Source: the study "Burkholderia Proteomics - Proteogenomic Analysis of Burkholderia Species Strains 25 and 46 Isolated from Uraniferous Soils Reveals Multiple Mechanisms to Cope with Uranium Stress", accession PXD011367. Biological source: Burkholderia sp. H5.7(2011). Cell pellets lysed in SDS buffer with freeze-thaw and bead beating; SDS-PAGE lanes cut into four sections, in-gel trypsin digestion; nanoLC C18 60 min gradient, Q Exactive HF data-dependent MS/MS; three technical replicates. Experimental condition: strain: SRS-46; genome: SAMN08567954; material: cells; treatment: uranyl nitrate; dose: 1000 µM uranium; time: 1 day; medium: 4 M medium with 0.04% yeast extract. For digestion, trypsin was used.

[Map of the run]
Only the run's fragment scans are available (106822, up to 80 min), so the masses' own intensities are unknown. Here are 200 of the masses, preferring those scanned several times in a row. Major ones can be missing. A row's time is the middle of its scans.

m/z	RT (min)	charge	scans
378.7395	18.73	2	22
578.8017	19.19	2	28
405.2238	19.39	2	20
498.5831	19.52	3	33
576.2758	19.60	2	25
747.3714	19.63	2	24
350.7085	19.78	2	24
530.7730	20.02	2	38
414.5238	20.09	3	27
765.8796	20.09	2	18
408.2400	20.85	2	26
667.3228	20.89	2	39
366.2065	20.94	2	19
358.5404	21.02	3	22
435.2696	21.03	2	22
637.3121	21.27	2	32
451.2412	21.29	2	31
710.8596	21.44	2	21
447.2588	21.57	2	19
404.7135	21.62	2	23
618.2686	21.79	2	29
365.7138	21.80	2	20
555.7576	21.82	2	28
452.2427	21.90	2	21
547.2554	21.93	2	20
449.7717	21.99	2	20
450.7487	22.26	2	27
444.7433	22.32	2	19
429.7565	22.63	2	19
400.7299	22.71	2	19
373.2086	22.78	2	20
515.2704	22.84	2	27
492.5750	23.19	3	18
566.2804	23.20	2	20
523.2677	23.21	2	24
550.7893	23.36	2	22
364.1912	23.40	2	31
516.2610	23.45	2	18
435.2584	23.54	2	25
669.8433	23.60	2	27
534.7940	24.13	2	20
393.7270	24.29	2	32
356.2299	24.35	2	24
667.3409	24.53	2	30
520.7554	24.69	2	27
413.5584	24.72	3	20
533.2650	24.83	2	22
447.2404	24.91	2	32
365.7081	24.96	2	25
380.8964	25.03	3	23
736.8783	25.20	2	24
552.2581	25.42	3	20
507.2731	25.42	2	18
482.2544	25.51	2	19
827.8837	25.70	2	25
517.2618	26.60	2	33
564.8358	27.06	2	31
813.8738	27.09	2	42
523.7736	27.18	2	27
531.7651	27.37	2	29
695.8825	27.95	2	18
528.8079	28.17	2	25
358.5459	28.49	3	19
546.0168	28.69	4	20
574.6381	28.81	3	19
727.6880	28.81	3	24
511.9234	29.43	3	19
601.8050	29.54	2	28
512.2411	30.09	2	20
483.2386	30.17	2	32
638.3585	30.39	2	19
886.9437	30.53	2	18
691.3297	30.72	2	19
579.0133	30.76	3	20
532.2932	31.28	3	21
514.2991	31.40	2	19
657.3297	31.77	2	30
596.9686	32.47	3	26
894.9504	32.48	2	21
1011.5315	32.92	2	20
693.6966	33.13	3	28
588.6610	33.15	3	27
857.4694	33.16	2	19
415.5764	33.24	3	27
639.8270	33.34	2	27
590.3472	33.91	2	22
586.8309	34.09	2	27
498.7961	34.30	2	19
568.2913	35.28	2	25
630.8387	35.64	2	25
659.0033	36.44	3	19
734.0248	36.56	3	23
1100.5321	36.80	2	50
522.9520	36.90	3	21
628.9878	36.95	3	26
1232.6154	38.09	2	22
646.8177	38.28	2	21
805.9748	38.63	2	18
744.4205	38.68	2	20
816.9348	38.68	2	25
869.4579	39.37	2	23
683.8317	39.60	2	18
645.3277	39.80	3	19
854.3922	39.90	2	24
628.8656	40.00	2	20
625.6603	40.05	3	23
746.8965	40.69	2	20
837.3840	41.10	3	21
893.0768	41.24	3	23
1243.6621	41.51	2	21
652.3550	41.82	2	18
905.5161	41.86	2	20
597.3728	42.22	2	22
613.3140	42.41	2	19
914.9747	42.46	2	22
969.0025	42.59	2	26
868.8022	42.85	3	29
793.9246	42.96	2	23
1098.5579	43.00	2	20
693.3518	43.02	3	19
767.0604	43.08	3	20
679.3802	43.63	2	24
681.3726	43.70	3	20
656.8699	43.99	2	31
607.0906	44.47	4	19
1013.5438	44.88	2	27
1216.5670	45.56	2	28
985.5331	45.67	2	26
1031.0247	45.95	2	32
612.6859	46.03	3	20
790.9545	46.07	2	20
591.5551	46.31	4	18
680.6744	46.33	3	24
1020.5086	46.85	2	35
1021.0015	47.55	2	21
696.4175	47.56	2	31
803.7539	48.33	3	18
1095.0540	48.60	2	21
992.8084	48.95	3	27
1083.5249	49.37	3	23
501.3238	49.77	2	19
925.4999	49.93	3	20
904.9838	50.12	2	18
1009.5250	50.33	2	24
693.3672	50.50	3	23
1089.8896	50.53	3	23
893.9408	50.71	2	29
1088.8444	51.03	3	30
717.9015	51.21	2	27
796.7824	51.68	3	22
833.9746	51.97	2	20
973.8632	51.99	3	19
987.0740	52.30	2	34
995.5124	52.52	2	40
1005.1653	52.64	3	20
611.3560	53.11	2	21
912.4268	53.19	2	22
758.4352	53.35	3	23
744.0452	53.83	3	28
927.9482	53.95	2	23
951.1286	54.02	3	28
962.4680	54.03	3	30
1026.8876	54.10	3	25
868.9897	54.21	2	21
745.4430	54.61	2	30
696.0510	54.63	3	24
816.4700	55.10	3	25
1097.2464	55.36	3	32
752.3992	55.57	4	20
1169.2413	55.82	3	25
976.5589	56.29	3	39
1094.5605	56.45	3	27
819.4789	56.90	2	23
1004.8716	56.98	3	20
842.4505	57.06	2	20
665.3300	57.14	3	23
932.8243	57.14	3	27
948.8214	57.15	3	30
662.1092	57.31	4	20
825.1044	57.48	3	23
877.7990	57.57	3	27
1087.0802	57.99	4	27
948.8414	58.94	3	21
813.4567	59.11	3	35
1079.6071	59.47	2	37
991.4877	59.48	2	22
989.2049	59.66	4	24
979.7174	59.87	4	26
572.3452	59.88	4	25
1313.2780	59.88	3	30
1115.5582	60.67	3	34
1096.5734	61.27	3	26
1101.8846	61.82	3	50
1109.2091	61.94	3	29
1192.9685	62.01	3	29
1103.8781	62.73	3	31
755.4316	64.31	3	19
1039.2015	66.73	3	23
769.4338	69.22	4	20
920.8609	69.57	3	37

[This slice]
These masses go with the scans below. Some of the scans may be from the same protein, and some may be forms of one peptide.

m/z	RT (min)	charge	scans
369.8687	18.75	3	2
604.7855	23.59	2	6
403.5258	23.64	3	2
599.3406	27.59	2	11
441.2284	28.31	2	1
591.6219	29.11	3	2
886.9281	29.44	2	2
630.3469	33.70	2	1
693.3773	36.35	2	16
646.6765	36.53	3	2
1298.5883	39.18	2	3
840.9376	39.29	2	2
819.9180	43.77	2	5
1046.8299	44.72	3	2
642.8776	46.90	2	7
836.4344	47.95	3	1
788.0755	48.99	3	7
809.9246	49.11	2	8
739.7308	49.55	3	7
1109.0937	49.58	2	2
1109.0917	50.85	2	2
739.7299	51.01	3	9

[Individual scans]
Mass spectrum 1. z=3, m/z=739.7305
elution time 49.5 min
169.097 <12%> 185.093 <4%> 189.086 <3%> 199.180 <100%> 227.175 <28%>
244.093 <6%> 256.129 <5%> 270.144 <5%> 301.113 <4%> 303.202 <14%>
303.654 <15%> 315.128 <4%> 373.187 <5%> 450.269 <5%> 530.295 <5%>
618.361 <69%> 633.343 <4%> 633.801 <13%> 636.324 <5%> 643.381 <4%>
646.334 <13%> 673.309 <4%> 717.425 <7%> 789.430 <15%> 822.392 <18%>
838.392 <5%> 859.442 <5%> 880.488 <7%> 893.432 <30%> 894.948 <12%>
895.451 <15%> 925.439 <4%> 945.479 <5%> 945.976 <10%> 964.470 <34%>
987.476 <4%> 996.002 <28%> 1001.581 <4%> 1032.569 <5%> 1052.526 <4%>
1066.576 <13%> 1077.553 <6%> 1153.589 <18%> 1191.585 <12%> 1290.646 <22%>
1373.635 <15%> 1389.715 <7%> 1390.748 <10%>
Peak identities:
ion	m/z
a(2)	199.18
y(6)	618.36
b(2)	227.18
y(18)++	996.00
y(11)	1290.65
y(10)	1153.59
y(16)++ M+1	895.45
y(3)	303.20
y(9)	1066.58
int PA	169.10
y(16)++	894.95
y(17)++ M+1	945.98
y(7)	717.43
y(12)	1389.72
y(8)	880.49
y(4)	450.27
y(17)++	945.48
int PAFG	373.19
y(15)++	859.44
y(18)-NH3++	987.48
int AND	301.11
Ranking:
#1 IITTANDVVHSWYVPAFGVK | 0.99
Source protein: Cytochrome c oxidase subunit 2 (coxB, A0AB74DGN4, Burkholderia ubonensis)

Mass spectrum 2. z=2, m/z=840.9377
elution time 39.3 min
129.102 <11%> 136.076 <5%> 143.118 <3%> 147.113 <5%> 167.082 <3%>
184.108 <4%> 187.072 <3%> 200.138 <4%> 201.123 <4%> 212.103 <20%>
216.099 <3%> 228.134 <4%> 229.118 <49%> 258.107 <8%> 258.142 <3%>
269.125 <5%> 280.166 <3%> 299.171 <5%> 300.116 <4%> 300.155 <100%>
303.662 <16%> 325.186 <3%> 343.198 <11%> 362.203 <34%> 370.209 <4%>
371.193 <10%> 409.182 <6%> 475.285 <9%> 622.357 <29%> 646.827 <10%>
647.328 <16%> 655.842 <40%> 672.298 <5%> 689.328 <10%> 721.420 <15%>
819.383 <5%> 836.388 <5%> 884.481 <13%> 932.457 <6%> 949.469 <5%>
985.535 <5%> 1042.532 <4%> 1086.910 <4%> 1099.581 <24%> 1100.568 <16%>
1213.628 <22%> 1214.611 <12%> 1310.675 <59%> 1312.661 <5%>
Peak identities:
ion	m/z
b(3)	300.16
y(12)	1310.68
b(2)	229.12
y(12)++	655.84
y(3)	362.20
y(5)	622.36
y(10)	1099.58
y(11)	1213.63
int PN	212.10
y(12)-NH3++	647.33
y(6)	721.42
y(7)	884.48
a(4)	343.20
y(1)-H2O	129.10
y(12)-H2O++	646.83
b(4)	371.19
y(4)	475.29
int DAA	258.11
y(1)	147.11
y(8)	985.54
imm. Y	136.08
int PNG	269.13
a(2)	201.12
int PN-CO	184.11
y(2)-NH3	258.14
int DA	187.07
int SQ	216.10
Ranking:
#1 LDAAPNGGTYVFISQK | 0.99
Source protein: a variant or close relative of NlpB/DapX lipoprotein domain protein (WJ33_36345, A0A103QVF7, Burkholderia ubonensis)

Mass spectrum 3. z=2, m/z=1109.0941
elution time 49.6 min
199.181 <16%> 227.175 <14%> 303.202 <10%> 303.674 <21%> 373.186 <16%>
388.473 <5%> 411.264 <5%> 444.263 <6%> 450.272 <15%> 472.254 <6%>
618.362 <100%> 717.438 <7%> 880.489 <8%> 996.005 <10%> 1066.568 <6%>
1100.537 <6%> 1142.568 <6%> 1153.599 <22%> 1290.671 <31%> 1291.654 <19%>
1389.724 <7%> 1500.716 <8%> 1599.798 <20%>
The same neutral mass as scan 1, at another charge and at about the same time. Shared peaks include scan 1's y(6), y(7), y(8), y(9), y(10), y(11), y(12) and y(18)++.
Peak identities:
ion	m/z
y(6)	618.36
y(11)	1290.67
y(10)	1153.60
b(14)	1599.80
int PAFG	373.19
a(2)	199.18
y(4)	450.27
b(2)	227.18
y(3)	303.20
y(18)++	996.01
y(8)	880.49
y(12)	1389.72
y(7)	717.44
y(9)	1066.57
int PAFGV	472.25
b(4)-H2O	411.26
Ranking:
#1 IITTANDVVHSWYVPAFGVK | 0.99
Source protein: Cytochrome c oxidase subunit 2 (coxB, A0AB74DGN4, Burkholderia ubonensis)

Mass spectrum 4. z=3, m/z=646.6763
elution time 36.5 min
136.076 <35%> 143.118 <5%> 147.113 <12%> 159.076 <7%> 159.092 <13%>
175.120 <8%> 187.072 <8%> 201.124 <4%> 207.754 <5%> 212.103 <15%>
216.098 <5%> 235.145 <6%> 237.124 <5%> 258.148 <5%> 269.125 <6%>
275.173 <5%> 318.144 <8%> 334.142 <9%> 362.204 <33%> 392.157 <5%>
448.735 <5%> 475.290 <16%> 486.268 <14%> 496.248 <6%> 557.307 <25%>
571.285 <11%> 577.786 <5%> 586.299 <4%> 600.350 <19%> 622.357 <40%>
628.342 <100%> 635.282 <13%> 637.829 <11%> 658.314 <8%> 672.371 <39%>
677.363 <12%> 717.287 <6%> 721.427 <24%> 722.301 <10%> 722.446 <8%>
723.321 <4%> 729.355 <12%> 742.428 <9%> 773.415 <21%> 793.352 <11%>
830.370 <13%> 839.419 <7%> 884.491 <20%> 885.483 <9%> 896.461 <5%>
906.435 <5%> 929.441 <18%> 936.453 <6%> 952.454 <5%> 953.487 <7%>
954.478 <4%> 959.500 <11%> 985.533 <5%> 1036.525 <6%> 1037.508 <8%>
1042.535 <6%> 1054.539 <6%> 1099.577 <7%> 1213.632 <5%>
Relative to scan 2, this peptide measures about 257.15 Da heavier. The peaks in common include scan 2's y(3), y(4), y(5), y(6), y(7), y(8), y(10) and y(11). Shifted by that mass: scan 2's b(2) to 486.27 (b(4) here), b(3) to 557.31 (b(5) here), b(4) to 628.34 (b(6) here).
Peak identities:
ion	m/z
b(6)	628.34
y(5)	622.36
imm. Y	136.08
y(3)	362.20
b(5)	557.31
y(6)	721.43
y(7)	884.49
a(6)	600.35
y(4)	475.29
int PN	212.10
b(4)	486.27
y(1)	147.11
b(11)-NH3	1037.51
int DA	187.07
int GT	159.08
y(10)	1099.58
b(10)	953.49
b(11)-H2O	1036.53
int PNG	269.13
b(11)	1054.54
b(10)-NH3	936.45
y(8)	985.53
y(11)	1213.63
int SQ	216.10
y(2)-NH3	258.15
y(2)	275.17
b(9)	896.46
b(9)++	448.74
int IS	201.12
Ranking:
#1 TRLDAAPNGGTYVFISQK | 0.99
Source protein: a variant or close relative of NlpB/DapX lipoprotein domain protein (WJ33_36345, A0A103QVF7, Burkholderia ubonensis)

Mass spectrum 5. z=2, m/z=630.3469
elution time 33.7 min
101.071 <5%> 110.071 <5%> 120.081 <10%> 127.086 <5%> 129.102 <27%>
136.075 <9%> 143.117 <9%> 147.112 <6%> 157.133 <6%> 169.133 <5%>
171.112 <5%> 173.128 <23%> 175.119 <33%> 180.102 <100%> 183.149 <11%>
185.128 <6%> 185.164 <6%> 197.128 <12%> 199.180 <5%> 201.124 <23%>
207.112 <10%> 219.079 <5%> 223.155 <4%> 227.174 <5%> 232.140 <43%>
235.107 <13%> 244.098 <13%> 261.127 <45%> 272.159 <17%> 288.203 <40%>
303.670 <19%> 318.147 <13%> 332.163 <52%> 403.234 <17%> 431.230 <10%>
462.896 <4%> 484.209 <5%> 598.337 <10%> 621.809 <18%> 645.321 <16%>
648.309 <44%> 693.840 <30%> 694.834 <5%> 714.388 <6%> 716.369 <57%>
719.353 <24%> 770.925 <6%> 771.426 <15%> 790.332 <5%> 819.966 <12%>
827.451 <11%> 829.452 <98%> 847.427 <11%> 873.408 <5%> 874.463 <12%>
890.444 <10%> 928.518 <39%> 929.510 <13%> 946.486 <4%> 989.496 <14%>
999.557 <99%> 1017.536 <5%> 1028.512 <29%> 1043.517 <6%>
Peak identities:
ion	m/z
y(9)	999.56
y(7)	829.45
y(6)	716.37
b(3)	332.16
b(2)	261.13
y(2)	288.20
y(8)	928.52
y(1)	175.12
y(3)	403.23
int M(ox)AV	318.15
b(2)-CH4SO	197.13
b(4)	431.23
int AV-CO	143.12
int LA	185.13
int LA-CO	157.13
int M(ox)A	219.08
imm. Q	101.07
int AV	171.11
Ranking:
#1 LM(ox)AVLAQNDLR | 0.99
Source protein: NlpB/DapX lipoprotein domain protein (WJ33_36345, A0A103QVF7, Burkholderia ubonensis)

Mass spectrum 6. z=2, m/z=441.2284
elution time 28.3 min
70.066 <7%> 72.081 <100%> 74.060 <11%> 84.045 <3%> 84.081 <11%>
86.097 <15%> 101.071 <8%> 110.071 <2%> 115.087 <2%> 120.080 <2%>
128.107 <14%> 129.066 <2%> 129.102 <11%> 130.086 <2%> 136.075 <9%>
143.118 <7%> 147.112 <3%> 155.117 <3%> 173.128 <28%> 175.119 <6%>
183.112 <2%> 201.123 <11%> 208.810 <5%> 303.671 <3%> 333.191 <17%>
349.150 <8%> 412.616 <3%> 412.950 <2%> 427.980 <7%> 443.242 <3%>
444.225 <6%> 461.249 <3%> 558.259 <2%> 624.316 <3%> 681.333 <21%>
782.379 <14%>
Peak identities:
ion	m/z
imm. V	72.08
a(2)	173.13
y(5)	681.33
y(2)	333.19
y(6)	782.38
y(1)-H2O	129.10
imm. K-NH3	84.08
imm. T	74.06
b(2)	201.12
imm. Y	136.08
int GYQ	349.15
imm. Q	101.07
y(3)-NH3	444.23
y(3)	461.25
y(1)	147.11
y(4)	624.32
imm. Q-NH3	84.05
y(1)-NH3	130.09
b(2)-H2O	183.11
Ranking:
#1 VTGYQWK | 0.99
Source protein: Cytochrome c oxidase subunit 2 (coxB, A0AB74DGN4, Burkholderia ubonensis)

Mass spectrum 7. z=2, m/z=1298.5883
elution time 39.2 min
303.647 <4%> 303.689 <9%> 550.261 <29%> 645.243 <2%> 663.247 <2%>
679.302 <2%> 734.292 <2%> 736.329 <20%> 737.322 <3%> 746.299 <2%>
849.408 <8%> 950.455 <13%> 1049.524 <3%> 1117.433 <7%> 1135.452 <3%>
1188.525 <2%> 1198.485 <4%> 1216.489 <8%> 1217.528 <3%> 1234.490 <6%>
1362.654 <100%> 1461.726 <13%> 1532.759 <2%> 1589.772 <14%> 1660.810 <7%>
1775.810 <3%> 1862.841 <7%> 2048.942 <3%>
Peak identities:
ion	m/z
y(12)	1362.65
y(4)	550.26
y(6)	736.33
y(13)	1461.73
y(8)	950.46
y(7)	849.41
b(12)-H2O	1117.43
b(12)	1135.45
y(19)	2048.94
y(9)	1049.52
y(14)	1532.76
y(5)	679.30
b(8)	734.29
Ranking:
#1 SSSQGTADASD(cam)AVPSEVTLGEPYDR | 0.35
Source protein: NlpB/DapX lipoprotein domain protein (WJ33_36345, A0A103QVF7, Burkholderia ubonensis), if the peptide is right

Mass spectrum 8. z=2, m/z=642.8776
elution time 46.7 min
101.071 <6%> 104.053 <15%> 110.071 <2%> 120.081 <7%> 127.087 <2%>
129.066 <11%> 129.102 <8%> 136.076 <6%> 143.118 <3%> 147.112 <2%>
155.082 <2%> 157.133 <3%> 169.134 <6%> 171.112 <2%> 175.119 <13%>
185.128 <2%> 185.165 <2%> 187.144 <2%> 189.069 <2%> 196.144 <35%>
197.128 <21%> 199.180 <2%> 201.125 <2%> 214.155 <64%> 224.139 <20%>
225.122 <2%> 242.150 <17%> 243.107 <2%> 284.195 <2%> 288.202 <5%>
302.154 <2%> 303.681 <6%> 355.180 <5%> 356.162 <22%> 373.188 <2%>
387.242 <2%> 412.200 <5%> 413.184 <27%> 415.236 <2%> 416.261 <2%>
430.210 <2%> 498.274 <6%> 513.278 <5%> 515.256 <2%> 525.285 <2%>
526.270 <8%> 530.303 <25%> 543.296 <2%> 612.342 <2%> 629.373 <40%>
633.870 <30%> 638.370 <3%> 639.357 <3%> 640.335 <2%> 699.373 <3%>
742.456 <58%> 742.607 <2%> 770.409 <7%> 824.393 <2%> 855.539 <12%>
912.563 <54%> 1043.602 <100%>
Peak identities:
ion	m/z
y(9)	1043.60
a(2)	214.16
y(6)	742.46
y(8)	912.56
y(5)	629.37
p-H2O++	633.87
b(4)-NH3	413.18
y(4)	530.30
b(3)-NH3	356.16
b(2)-H2O	224.14
b(2)	242.15
imm. M	104.05
y(1)	175.12
y(7)	855.54
b(5)-NH3	526.27
a(1)	101.07
y(4)-NH3	513.28
b(3)-H2O	355.18
y(2)	288.20
b(4)-H2O	412.20
b(6)-H2O	638.37
int GL-CO	143.12
b(6)-NH3	639.36
int GL	171.11
y(5)-NH3	612.34
int GLL	284.20
b(5)-H2O	525.29
int IMGL	415.24
b(3)	373.19
int IMG	302.15
y(3)	416.26
b(4)	430.21
b(5)	543.30
b(2)-NH3	225.12
int MG	189.07
int NQ	243.11
Ranking:
#1 QIMGLLVNQLR | 0.99
Source protein: NlpB/DapX lipoprotein domain protein (WJ33_36345, A0A103QVF7, Burkholderia ubonensis)

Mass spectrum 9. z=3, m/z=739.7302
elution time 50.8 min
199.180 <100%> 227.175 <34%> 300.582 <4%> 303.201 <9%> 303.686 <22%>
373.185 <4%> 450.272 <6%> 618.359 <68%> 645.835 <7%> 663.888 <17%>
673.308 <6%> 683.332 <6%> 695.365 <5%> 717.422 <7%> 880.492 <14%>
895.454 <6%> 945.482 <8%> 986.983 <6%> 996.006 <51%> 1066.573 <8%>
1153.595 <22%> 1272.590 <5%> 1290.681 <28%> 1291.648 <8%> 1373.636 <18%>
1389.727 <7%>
The same precursor as scan 1. Recurring here: that scan's y(6), y(7), y(8), y(9), y(10), y(12), y(17)++ and y(18)++.
Peak identities:
ion	m/z
a(2)	199.18
y(6)	618.36
y(18)++	996.01
b(2)	227.18
y(11)	1290.68
y(10)	1153.60
y(8)	880.49
y(3)	303.20
y(9)	1066.57
y(17)++	945.48
y(7)	717.42
y(11)++	645.84
y(12)	1389.73
y(18)-H2O++	986.98
y(4)	450.27
y(12)++	695.37
int PAFG	373.19
Ranking:
#1 IITTANDVVHSWYVPAFGVK | 0.99
Source protein: Cytochrome c oxidase subunit 2 (coxB, A0AB74DGN4, Burkholderia ubonensis)

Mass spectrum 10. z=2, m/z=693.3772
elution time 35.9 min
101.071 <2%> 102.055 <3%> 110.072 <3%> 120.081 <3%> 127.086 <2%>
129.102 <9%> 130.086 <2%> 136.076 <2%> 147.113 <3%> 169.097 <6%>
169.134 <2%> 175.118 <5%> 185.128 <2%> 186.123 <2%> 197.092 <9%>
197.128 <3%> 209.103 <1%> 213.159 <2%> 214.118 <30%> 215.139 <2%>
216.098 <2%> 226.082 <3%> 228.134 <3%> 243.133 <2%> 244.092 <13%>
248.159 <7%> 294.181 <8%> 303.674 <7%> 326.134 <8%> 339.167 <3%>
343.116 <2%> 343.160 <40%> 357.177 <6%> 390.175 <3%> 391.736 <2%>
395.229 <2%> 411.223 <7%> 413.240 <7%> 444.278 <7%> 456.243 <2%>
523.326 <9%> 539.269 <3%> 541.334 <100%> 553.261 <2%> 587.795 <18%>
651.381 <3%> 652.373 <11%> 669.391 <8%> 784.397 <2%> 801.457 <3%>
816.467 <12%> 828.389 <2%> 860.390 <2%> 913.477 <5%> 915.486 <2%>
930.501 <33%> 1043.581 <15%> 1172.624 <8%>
Peak identities:
ion	m/z
y(5)	541.33
b(3)	343.16
y(8)	930.50
b(2)	214.12
y(9)	1043.58
int NE	244.09
y(7)	816.47
y(6)-NH3	652.37
y(1)-H2O	129.10
y(5)-H2O	523.33
b(2)-NH3	197.09
y(6)	669.39
b(3)-NH3	326.13
int PPV	294.18
y(10)	1172.62
y(2)	248.16
y(4)	444.28
int NEI	357.18
y(8)-NH3	913.48
y(1)	147.11
imm. F	120.08
int PV	197.13
y(6)-H2O	651.38
int IN	228.13
int NFQ	390.18
int NEI-H2O	339.17
int NE-H2O	226.08
imm. E	102.06
int PPVT	395.23
int EI-CO	215.14
b(4)	456.24
imm. Q	101.07
b(5)-NH3	553.26
int NE-CO	216.10
b(7)-NH3	828.39
a(2)	186.12
int PV-CO	169.13
int EI	243.13
y(1)-NH3	130.09
Ranking:
#1 VNEINFQPPVTK | 0.99
Source protein: Cytochrome c oxidase subunit 2 (coxB, A0AB74DGN4, Burkholderia ubonensis)

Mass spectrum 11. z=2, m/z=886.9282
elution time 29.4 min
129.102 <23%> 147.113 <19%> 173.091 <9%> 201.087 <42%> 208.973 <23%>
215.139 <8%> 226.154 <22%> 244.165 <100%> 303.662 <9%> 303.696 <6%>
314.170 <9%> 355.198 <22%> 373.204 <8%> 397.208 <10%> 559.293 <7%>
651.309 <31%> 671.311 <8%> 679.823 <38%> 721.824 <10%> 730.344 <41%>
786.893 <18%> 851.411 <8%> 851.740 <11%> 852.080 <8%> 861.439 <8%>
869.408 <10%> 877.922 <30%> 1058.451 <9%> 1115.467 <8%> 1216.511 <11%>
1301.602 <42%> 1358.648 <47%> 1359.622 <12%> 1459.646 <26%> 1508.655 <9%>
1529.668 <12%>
Peak identities:
ion	m/z
y(2)	244.17
y(12)	1358.65
b(2)	201.09
y(11)	1301.60
y(13)++	730.34
y(12)++	679.82
y(11)++	651.31
p-H2O++	877.92
y(1)-H2O	129.10
y(2)-H2O	226.15
y(3)-H2O	355.20
y(1)	147.11
y(14)++	786.89
b(14)	1529.67
y(13)-NH3++	721.82
b(4)-H2O	397.21
b(3)	314.17
a(2)	173.09
int LT	215.14
y(12)-NH3++	671.31
y(7)	861.44
y(3)	373.20
y(4)	559.29
Ranking:
#1 EALTGPNNDSSKWEPK | 0.99
Source protein: NlpB/DapX lipoprotein domain protein (WJ33_36345, A0A103QVF7, Burkholderia ubonensis)

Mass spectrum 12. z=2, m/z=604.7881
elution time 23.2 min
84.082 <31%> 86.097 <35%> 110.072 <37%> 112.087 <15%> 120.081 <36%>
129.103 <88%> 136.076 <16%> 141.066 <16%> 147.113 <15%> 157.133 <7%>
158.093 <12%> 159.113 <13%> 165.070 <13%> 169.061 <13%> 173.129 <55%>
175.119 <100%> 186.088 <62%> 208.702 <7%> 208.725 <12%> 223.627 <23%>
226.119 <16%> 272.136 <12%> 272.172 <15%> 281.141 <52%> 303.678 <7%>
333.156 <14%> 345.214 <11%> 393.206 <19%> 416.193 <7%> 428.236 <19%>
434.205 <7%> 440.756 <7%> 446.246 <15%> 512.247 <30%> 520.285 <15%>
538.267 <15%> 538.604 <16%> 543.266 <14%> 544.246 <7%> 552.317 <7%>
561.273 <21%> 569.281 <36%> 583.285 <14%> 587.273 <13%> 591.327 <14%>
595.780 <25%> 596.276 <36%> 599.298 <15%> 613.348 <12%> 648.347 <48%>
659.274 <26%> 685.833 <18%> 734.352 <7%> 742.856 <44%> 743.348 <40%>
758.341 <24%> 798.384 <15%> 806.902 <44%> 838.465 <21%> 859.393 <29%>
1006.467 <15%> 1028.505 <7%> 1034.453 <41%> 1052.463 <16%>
Peak identities:
ion	m/z
y(1)	175.12
b(2)	186.09
b(9)	1034.45
imm. F	120.08
p-NH3++	596.28
y(8)++	512.25
y(7)-NH3	859.39
y(5)-NH3	659.27
p-H2O++	595.78
y(6)-NH3	758.34
y(4)	561.27
y(3)-H2O	428.24
imm. R-NH3	112.09
y(3)	446.25
y(8)-NH3	1006.47
b(3)	333.16
y(4)-H2O	543.27
b(2)-NH3	169.06
a(2)	158.09
y(2)-H2O	272.14
b(4)-H2O	416.19
y(4)-NH3	544.25
b(4)	434.21
Ranking:
#1 ANFTVDDRDR | 0.99
Source protein: NlpB/DapX lipoprotein domain protein (WJ33_36345, A0A103QVF7, Burkholderia ubonensis)

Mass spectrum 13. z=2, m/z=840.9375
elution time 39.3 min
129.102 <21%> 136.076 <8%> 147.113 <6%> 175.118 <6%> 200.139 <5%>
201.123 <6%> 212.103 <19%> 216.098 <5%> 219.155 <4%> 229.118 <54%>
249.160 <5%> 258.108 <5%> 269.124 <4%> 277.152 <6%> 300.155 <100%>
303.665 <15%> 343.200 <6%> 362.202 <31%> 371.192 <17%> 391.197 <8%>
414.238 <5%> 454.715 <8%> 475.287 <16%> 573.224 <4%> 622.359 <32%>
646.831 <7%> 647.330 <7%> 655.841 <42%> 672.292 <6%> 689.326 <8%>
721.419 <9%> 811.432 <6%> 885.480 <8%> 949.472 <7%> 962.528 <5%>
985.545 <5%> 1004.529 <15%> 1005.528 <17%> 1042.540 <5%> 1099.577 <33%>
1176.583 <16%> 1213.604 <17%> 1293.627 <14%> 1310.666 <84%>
Same precursor as scan 2 and at about the same time. Recurring here: scan 2's y(4), y(5), y(6), y(8), y(10), y(11), y(12) and y(12)++.
Peak identities:
ion	m/z
b(3)	300.16
y(12)	1310.67
b(2)	229.12
y(12)++	655.84
y(10)	1099.58
y(5)	622.36
y(3)	362.20
y(1)-H2O	129.10
int PN	212.10
y(11)	1213.60
b(4)	371.19
y(4)	475.29
y(6)	721.42
imm. Y	136.08
y(12)-NH3++	647.33
y(12)-H2O++	646.83
y(1)	147.11
a(2)	201.12
y(8)	985.55
int SQ	216.10
int DAA	258.11
int PNG	269.12
Ranking:
#1 LDAAPNGGTYVFISQK | 0.99
Source protein: a variant or close relative of NlpB/DapX lipoprotein domain protein (WJ33_36345, A0A103QVF7, Burkholderia ubonensis)

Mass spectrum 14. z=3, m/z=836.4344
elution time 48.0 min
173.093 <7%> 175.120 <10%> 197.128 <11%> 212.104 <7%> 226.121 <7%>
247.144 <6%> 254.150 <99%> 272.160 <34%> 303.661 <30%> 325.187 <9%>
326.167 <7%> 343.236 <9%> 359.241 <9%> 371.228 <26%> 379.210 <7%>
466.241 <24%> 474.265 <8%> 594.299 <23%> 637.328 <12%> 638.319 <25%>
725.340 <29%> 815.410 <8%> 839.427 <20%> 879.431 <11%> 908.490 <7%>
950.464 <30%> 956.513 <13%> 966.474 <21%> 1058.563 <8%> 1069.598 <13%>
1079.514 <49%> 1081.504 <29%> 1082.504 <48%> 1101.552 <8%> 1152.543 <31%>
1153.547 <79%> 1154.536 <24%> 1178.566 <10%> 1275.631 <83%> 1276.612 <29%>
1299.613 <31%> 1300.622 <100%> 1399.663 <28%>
Peak identities:
ion	m/z
y(11)	1275.63
y(9)	1079.51
y(8)	950.46
y(11)++	638.32
b(9)	956.51
b(10)	1069.60
y(5)	637.33
y(7)	879.43
y(10)	1178.57
y(1)	175.12
y(3)	359.24
int PQV	325.19
b(20)-H2O++	1101.55
y(4)	474.27
int PVE	326.17
Ranking:
#1 EVKPQVFAGLYPVEANQYDALR | 0.99
Source protein: Elongation factor 4 (lepA, A0A1R1J4N7, Burkholderia ubonensis)
Apparently also in the isolation window: ATVVFADQLMQSGFR [z=2] - b(2) 173.09, b(3) 272.16, b(4) 371.23, y(3) 379.21, y(4) 466.24, y(5) 594.30, y(6) 725.34, y(8) 966.47, y(9) 1081.50, y(10) 1152.54, y(11) 1299.61

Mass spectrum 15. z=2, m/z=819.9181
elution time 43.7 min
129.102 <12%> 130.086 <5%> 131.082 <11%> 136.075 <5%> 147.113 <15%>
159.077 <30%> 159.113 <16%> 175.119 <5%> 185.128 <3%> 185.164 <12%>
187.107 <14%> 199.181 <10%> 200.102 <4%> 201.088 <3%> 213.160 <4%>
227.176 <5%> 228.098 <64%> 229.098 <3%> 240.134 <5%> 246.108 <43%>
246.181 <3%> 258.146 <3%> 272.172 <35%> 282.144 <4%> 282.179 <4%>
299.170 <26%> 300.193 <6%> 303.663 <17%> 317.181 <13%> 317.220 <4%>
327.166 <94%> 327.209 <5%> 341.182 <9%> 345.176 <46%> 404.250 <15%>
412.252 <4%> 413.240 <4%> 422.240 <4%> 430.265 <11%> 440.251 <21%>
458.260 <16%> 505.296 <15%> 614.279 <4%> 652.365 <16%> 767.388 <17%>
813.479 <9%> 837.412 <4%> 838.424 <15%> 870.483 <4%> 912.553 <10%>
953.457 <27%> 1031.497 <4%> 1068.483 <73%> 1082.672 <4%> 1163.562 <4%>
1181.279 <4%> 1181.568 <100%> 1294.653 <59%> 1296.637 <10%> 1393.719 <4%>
Peak identities: none made
Ranking: no confident match

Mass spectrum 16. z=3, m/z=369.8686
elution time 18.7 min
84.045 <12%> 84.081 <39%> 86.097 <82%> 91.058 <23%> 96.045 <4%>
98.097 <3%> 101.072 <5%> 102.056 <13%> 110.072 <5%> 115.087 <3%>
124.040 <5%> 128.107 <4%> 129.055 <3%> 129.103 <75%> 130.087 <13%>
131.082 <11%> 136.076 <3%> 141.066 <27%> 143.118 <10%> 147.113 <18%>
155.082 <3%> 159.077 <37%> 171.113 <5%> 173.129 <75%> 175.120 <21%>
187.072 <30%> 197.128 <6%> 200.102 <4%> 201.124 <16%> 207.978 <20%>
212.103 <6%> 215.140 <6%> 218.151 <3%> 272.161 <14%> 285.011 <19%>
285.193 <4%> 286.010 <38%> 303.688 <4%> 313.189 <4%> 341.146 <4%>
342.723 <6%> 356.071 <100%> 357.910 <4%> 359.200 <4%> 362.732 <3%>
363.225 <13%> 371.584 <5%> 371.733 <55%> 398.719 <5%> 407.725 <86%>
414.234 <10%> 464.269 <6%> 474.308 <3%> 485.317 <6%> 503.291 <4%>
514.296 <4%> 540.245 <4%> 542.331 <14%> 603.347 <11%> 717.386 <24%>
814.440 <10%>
Peak identities: none made
Ranking: no reliable match

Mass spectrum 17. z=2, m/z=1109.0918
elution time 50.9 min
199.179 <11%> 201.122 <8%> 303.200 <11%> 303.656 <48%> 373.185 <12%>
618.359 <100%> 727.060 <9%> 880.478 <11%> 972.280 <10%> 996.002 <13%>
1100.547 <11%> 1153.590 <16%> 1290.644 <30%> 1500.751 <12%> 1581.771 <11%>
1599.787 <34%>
Same neutral mass as scan 9, in a different charge state and at about the same time. Shared peaks include scan 9's y(3), y(6), y(8), y(10) and y(18)++.
Peak identities:
ion	m/z
y(6)	618.36
b(14)	1599.79
y(11)	1290.64
y(10)	1153.59
y(18)++	996.00
int PAFG	373.19
b(13)	1500.75
p-NH3++	1100.55
a(2)	199.18
y(8)	880.48
y(3)	303.20
b(14)-H2O	1581.77
Ranking:
#1 IITTANDVVHSWYVPAFGVK | 0.90
Source protein: Cytochrome c oxidase subunit 2 (coxB, A0AB74DGN4, Burkholderia ubonensis)

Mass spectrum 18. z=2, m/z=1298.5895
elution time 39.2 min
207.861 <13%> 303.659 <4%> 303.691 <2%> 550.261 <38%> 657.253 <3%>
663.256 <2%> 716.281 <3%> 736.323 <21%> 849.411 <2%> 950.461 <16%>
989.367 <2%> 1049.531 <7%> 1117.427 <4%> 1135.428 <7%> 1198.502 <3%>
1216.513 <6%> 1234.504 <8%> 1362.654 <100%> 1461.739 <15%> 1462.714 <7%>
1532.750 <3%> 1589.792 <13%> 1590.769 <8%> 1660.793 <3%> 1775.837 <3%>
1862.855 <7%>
Peak identities:
ion	m/z
y(12)	1362.65
y(4)	550.26
y(6)	736.32
y(8)	950.46
y(13)	1461.74
b(13)	1234.50
y(9)	1049.53
b(12)	1135.43
y(17)	1862.86
b(13)-H2O	1216.51
b(12)-H2O	1117.43
y(14)	1532.75
b(8)-H2O	716.28
y(7)	849.41
Ranking:
#1 SSSQGTADASD(cam)AVPSEVTLGEPYDR | 0.35
Source protein: NlpB/DapX lipoprotein domain protein (WJ33_36345, A0A103QVF7, Burkholderia ubonensis), if the peptide is right

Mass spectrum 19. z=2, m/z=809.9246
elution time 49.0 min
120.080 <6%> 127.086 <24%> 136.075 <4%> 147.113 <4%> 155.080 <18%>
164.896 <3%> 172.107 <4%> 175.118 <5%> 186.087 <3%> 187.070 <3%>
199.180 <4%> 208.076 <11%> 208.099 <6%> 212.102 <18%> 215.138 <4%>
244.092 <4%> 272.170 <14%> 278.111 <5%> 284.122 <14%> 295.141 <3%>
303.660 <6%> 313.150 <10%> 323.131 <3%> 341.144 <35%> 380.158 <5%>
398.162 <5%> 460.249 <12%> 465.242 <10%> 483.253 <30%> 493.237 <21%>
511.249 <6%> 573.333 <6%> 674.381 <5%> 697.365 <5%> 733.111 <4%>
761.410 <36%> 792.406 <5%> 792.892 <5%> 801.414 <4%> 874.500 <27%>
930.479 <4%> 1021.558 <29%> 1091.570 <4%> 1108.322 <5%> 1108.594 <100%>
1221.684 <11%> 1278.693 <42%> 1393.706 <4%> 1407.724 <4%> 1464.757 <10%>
Peak identities:
ion	m/z
y(10)	1108.59
y(12)	1278.69
y(7)	761.41
b(4)	341.14
a(6)	483.25
y(9)	1021.56
y(8)	874.50
a(2)	127.09
b(6)-H2O	493.24
b(2)	155.08
b(3)	212.10
y(2)	272.17
int PGE	284.12
y(4)	460.25
y(11)	1221.68
a(4)	313.15
y(14)	1464.76
b(6)	511.25
y(5)	573.33
imm. F	120.08
y(6)	674.38
y(1)	175.12
b(5)	398.16
b(5)-H2O	380.16
y(13)	1407.72
y(10)-NH3	1091.57
p-NH3++	801.41
int GEG	244.09
int TL	215.14
int GE	187.07
b(4)-H2O	323.13
Ranking:
#1 GPGEGISFLSTLSTPR | 0.99
Source protein: Cytochrome c oxidase subunit 2 (coxB, A0AB74DGN4, Burkholderia ubonensis)

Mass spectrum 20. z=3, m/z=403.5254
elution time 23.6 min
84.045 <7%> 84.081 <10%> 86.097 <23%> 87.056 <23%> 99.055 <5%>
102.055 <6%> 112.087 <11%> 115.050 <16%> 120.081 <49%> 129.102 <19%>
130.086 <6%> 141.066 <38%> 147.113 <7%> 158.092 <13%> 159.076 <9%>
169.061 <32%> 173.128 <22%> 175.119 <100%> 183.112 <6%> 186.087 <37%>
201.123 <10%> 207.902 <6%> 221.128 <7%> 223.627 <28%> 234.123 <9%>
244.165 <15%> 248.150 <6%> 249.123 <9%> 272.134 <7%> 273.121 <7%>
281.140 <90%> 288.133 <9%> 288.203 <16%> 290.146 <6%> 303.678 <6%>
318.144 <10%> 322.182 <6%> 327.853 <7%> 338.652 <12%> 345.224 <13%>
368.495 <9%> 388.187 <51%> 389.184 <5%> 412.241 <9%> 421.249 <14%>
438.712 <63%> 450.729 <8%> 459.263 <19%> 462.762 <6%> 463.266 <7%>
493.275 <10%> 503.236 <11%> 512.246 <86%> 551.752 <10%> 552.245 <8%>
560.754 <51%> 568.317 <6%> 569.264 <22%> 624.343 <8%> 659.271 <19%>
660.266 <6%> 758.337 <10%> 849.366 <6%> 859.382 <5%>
The same neutral mass as scan 12, in a different charge state and at about the same time. The peaks in common include that scan's b(2), y(1) and y(8)++.
Peak identities:
ion	m/z
y(1)	175.12
y(4)++	281.14
y(8)++	512.25
y(7)++	438.71
y(9)-NH3++	560.75
y(6)++	388.19
imm. F	120.08
b(2)	186.09
b(2)-NH3	169.06
y(3)++	223.63
imm. N	87.06
y(9)++	569.26
int TV-CO	173.13
y(5)-NH3	659.27
a(2)	158.09
y(5)++	338.65
y(8)-H2O++	503.24
imm. R-NH3	112.09
int TV	201.12
y(6)-NH3	758.34
int FT	249.12
y(2)-H2O	272.13
int FT-CO	221.13
y(2)-NH3	273.12
y(2)	290.15
int TV-H2O	183.11
y(7)-NH3	859.38
Ranking:
#1 ANFTVDDRDR | 0.99
Source protein: NlpB/DapX lipoprotein domain protein (WJ33_36345, A0A103QVF7, Burkholderia ubonensis)

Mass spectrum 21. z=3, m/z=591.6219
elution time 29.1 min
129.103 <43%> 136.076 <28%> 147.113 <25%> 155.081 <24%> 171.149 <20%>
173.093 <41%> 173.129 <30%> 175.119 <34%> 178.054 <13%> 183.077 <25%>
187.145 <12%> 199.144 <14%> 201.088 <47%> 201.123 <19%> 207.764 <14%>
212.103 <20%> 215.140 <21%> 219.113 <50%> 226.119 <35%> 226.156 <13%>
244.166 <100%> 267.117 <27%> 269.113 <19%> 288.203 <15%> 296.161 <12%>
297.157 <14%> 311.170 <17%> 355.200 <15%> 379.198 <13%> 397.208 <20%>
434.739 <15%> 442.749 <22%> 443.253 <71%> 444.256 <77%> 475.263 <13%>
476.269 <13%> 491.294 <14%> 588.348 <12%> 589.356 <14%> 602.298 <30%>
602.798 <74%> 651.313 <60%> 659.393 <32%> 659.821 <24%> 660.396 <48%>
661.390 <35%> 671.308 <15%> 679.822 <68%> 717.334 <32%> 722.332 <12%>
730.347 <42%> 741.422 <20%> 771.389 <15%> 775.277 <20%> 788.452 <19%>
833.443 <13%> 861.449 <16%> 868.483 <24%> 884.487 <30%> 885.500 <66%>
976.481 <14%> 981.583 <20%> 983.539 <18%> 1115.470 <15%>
Same neutral mass as scan 11, at another charge and at about the same time. Shared peaks include that scan's b(2), y(1), y(2), y(7), y(11)++, y(12)++ and y(13)++.
Peak identities:
ion	m/z
y(2)	244.17
y(12)++	679.82
y(11)++	651.31
b(2)	201.09
y(1)-H2O	129.10
y(13)++	730.35
a(2)	173.09
y(1)	147.11
b(2)-H2O	183.08
b(4)-H2O	397.21
y(7)	861.45
y(12)-NH3++	671.31
y(3)-H2O	355.20
y(8)	976.48
y(2)-H2O	226.16
y(6)-NH3++	379.20
b(3)-H2O	296.16
Ranking:
#1 EALTGPNNDSSKWEPK | 0.99
Source protein: NlpB/DapX lipoprotein domain protein (WJ33_36345, A0A103QVF7, Burkholderia ubonensis)

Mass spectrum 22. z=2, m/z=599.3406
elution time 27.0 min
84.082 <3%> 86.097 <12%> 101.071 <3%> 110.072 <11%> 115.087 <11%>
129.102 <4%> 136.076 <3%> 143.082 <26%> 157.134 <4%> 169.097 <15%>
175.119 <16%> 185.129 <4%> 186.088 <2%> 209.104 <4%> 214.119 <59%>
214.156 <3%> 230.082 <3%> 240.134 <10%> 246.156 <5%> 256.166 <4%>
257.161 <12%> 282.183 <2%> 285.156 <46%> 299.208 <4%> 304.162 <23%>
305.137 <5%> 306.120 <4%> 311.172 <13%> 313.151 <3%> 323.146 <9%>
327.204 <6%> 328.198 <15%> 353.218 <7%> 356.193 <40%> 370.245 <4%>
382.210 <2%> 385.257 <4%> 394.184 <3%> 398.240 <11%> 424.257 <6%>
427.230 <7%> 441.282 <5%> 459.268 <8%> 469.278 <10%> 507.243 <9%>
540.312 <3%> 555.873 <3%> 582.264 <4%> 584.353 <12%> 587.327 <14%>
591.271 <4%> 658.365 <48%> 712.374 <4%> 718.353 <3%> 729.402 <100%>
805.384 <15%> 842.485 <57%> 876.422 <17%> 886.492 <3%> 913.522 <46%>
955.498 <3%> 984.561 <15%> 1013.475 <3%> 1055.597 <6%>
Peak identities:
ion	m/z
y(7)	729.40
b(3)	214.12
y(8)	842.49
y(6)	658.37
b(4)	285.16
y(9)	913.52
b(5)	356.19
b(2)	143.08
y(1)	175.12
y(10)	984.56
y(3)-NH3	328.20
y(5)	587.33
imm. L/I	86.10
a(4)	257.16
a(2)	115.09
b(6)	469.28
y(4)	459.27
int AAAI	327.20
y(11)	1055.60
y(2)	246.16
a(6)	441.28
int AAI	256.17
y(7)-NH3	712.37
int AI-CO	157.13
int AI	185.13
b(7)	540.31
imm. Q	101.07
Ranking:
#1 AAAAAIAAQNVAR | 0.99
Source protein: a variant or close relative of NlpB/DapX lipoprotein domain protein (WJ33_36345, A0A103QVF7, Burkholderia ubonensis)

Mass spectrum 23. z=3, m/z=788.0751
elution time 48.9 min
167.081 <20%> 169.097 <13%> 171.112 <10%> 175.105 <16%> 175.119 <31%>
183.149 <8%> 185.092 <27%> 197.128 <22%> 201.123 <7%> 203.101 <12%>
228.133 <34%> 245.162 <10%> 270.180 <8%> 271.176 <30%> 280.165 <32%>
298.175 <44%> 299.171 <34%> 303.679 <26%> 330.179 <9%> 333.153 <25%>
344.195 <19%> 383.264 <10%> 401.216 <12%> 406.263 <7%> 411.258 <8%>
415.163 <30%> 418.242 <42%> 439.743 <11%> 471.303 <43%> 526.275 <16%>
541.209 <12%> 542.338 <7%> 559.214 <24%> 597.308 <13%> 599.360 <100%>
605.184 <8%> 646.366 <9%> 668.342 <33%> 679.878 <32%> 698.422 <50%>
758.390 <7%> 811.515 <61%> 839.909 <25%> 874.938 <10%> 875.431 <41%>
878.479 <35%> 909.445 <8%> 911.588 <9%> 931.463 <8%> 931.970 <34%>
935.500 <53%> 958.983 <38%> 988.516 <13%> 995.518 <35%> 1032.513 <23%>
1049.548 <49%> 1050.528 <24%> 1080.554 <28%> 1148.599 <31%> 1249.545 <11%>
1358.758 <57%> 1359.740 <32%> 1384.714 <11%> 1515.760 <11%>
Peak identities:
ion	m/z
y(13)	1358.76
y(9)	935.50
y(10)	1049.55
int SPI	298.18
y(19)++	958.98
y(8)	878.48
b(3)	228.13
b(4)	299.17
y(6)	668.34
int SPI-H2O	280.17
y(13)++	679.88
y(11)	1148.60
y(1)	175.12
int PAMD	415.16
a(4)	271.18
int PAMDGS	559.21
y(20)++	1032.51
y(5)	597.31
y(8)++	439.74
b(2)	171.11
y(17)++	874.94
Ranking:
#1 GLGAFPAMDGSPIVNGPIAGHVER | 0.99
Source protein: a variant or close relative of Cytochrome c oxidase subunit 2 (coxB, A0AB74DGN4, Burkholderia ubonensis)

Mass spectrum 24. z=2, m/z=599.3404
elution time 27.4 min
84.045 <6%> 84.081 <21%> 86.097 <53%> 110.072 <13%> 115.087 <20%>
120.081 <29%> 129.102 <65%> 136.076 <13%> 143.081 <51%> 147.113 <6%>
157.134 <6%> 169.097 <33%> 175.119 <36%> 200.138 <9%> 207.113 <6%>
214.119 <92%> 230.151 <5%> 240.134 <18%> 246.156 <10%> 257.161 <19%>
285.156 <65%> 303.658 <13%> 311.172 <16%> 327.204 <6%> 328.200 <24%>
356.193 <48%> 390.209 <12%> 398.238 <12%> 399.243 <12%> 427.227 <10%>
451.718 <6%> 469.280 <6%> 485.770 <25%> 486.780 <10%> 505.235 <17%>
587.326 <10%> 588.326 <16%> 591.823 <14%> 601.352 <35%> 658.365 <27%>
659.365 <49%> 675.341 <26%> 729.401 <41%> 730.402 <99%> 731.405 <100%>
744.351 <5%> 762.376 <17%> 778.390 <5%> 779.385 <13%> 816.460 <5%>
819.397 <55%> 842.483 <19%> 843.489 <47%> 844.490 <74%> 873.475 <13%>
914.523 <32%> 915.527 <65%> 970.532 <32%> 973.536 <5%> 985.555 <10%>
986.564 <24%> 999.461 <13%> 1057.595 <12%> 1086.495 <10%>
The same precursor as scan 22 and at about the same time. Shared peaks include scan 22's b(5), b(6), y(1), y(2), y(5), y(6), y(7) and y(8).
Peak identities:
ion	m/z
b(3)	214.12
b(4)	285.16
imm. L/I	86.10
b(2)	143.08
b(5)	356.19
y(7)	729.40
y(1)	175.12
y(6)	658.37
y(3)-NH3	328.20
a(2)	115.09
a(4)	257.16
y(8)	842.48
y(5)	587.33
y(2)	246.16
b(6)	469.28
int AAAI	327.20
imm. Q-NH3	84.05
Ranking:
#1 AAAAAIAAQNVAR | 0.99
Source protein: a variant or close relative of NlpB/DapX lipoprotein domain protein (WJ33_36345, A0A103QVF7, Burkholderia ubonensis)

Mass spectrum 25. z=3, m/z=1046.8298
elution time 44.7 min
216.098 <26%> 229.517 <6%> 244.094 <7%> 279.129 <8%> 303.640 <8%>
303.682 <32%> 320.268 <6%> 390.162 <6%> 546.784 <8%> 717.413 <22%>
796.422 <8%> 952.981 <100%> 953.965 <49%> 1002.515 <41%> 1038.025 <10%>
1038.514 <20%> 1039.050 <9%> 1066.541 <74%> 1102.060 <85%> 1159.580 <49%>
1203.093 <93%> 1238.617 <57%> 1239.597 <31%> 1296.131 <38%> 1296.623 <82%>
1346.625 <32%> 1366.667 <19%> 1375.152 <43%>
Peak identities:
ion	m/z
y(16)++	952.98
y(21)++	1203.09
y(23)++ M+1	1296.62
y(25)++	1375.15
y(17)++	1002.52
y(23)++	1296.13
y(24)++	1346.63
int SQ	216.10
y(5)	717.41
y(25)-NH3++	1366.67
y(18)++	1038.03
y(13)++	796.42
y(8)++	546.78
b(3)-H2O	244.09
b(4)	390.16
Ranking:
#1 SSSQGTADASD(cam)AVPSEVTLGEPYDRSWLR | 0.30
Source protein: NlpB/DapX lipoprotein domain protein (WJ33_36345, A0A103QVF7, Burkholderia ubonensis), if the peptide is right

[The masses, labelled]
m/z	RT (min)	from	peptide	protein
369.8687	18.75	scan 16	not assigned	-
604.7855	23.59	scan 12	ANFTVDDRDR	NlpB/DapX lipoprotein domain protein (A0A103QVF7)
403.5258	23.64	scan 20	ANFTVDDRDR	NlpB/DapX lipoprotein domain protein (A0A103QVF7)
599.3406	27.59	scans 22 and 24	AAAAAIAAQNVAR	a variant or close relative of NlpB/DapX lipoprotein domain protein (A0A103QVF7)
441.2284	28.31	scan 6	VTGYQWK	coxB
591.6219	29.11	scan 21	EALTGPNNDSSKWEPK	NlpB/DapX lipoprotein domain protein (A0A103QVF7)
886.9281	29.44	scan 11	EALTGPNNDSSKWEPK	NlpB/DapX lipoprotein domain protein (A0A103QVF7)
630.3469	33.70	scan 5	LM(ox)AVLAQNDLR	NlpB/DapX lipoprotein domain protein (A0A103QVF7)
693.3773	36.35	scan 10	VNEINFQPPVTK	coxB
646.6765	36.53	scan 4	TRLDAAPNGGTYVFISQK	a variant or close relative of NlpB/DapX lipoprotein domain protein (A0A103QVF7)
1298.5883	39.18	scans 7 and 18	SSSQGTADASD(cam)AVPSEVTLGEPYDR (only a guess)	NlpB/DapX lipoprotein domain protein (A0A103QVF7), if the peptide is right
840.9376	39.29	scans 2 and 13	LDAAPNGGTYVFISQK	a variant or close relative of NlpB/DapX lipoprotein domain protein (A0A103QVF7)
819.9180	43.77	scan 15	not assigned	-
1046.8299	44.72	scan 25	SSSQGTADASD(cam)AVPSEVTLGEPYDRSWLR (only a guess)	NlpB/DapX lipoprotein domain protein (A0A103QVF7), if the peptide is right
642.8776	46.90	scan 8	QIMGLLVNQLR	NlpB/DapX lipoprotein domain protein (A0A103QVF7)
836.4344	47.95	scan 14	EVKPQVFAGLYPVEANQYDALR	lepA
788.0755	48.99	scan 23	GLGAFPAMDGSPIVNGPIAGHVER	a variant or close relative of coxB
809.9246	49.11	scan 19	GPGEGISFLSTLSTPR	coxB
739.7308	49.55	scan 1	IITTANDVVHSWYVPAFGVK	coxB
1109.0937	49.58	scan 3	IITTANDVVHSWYVPAFGVK	coxB
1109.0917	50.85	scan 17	IITTANDVVHSWYVPAFGVK	coxB
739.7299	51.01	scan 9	IITTANDVVHSWYVPAFGVK	coxB

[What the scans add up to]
- Scans 1, 3, 6, 9, 10, 17, 19 and 23: 5 peptides of Cytochrome c oxidase subunit 2 (coxB, A0AB74DGN4, Burkholderia ubonensis) or of its close relatives.
- Scans 2, 4, 5, 8, 11, 12, 13, 20, 21, 22 and 24: 7 peptides of NlpB/DapX lipoprotein domain protein (WJ33_36345, A0A103QVF7, Burkholderia ubonensis) or of its close relatives. Scans 7, 18 and 25 may belong here too.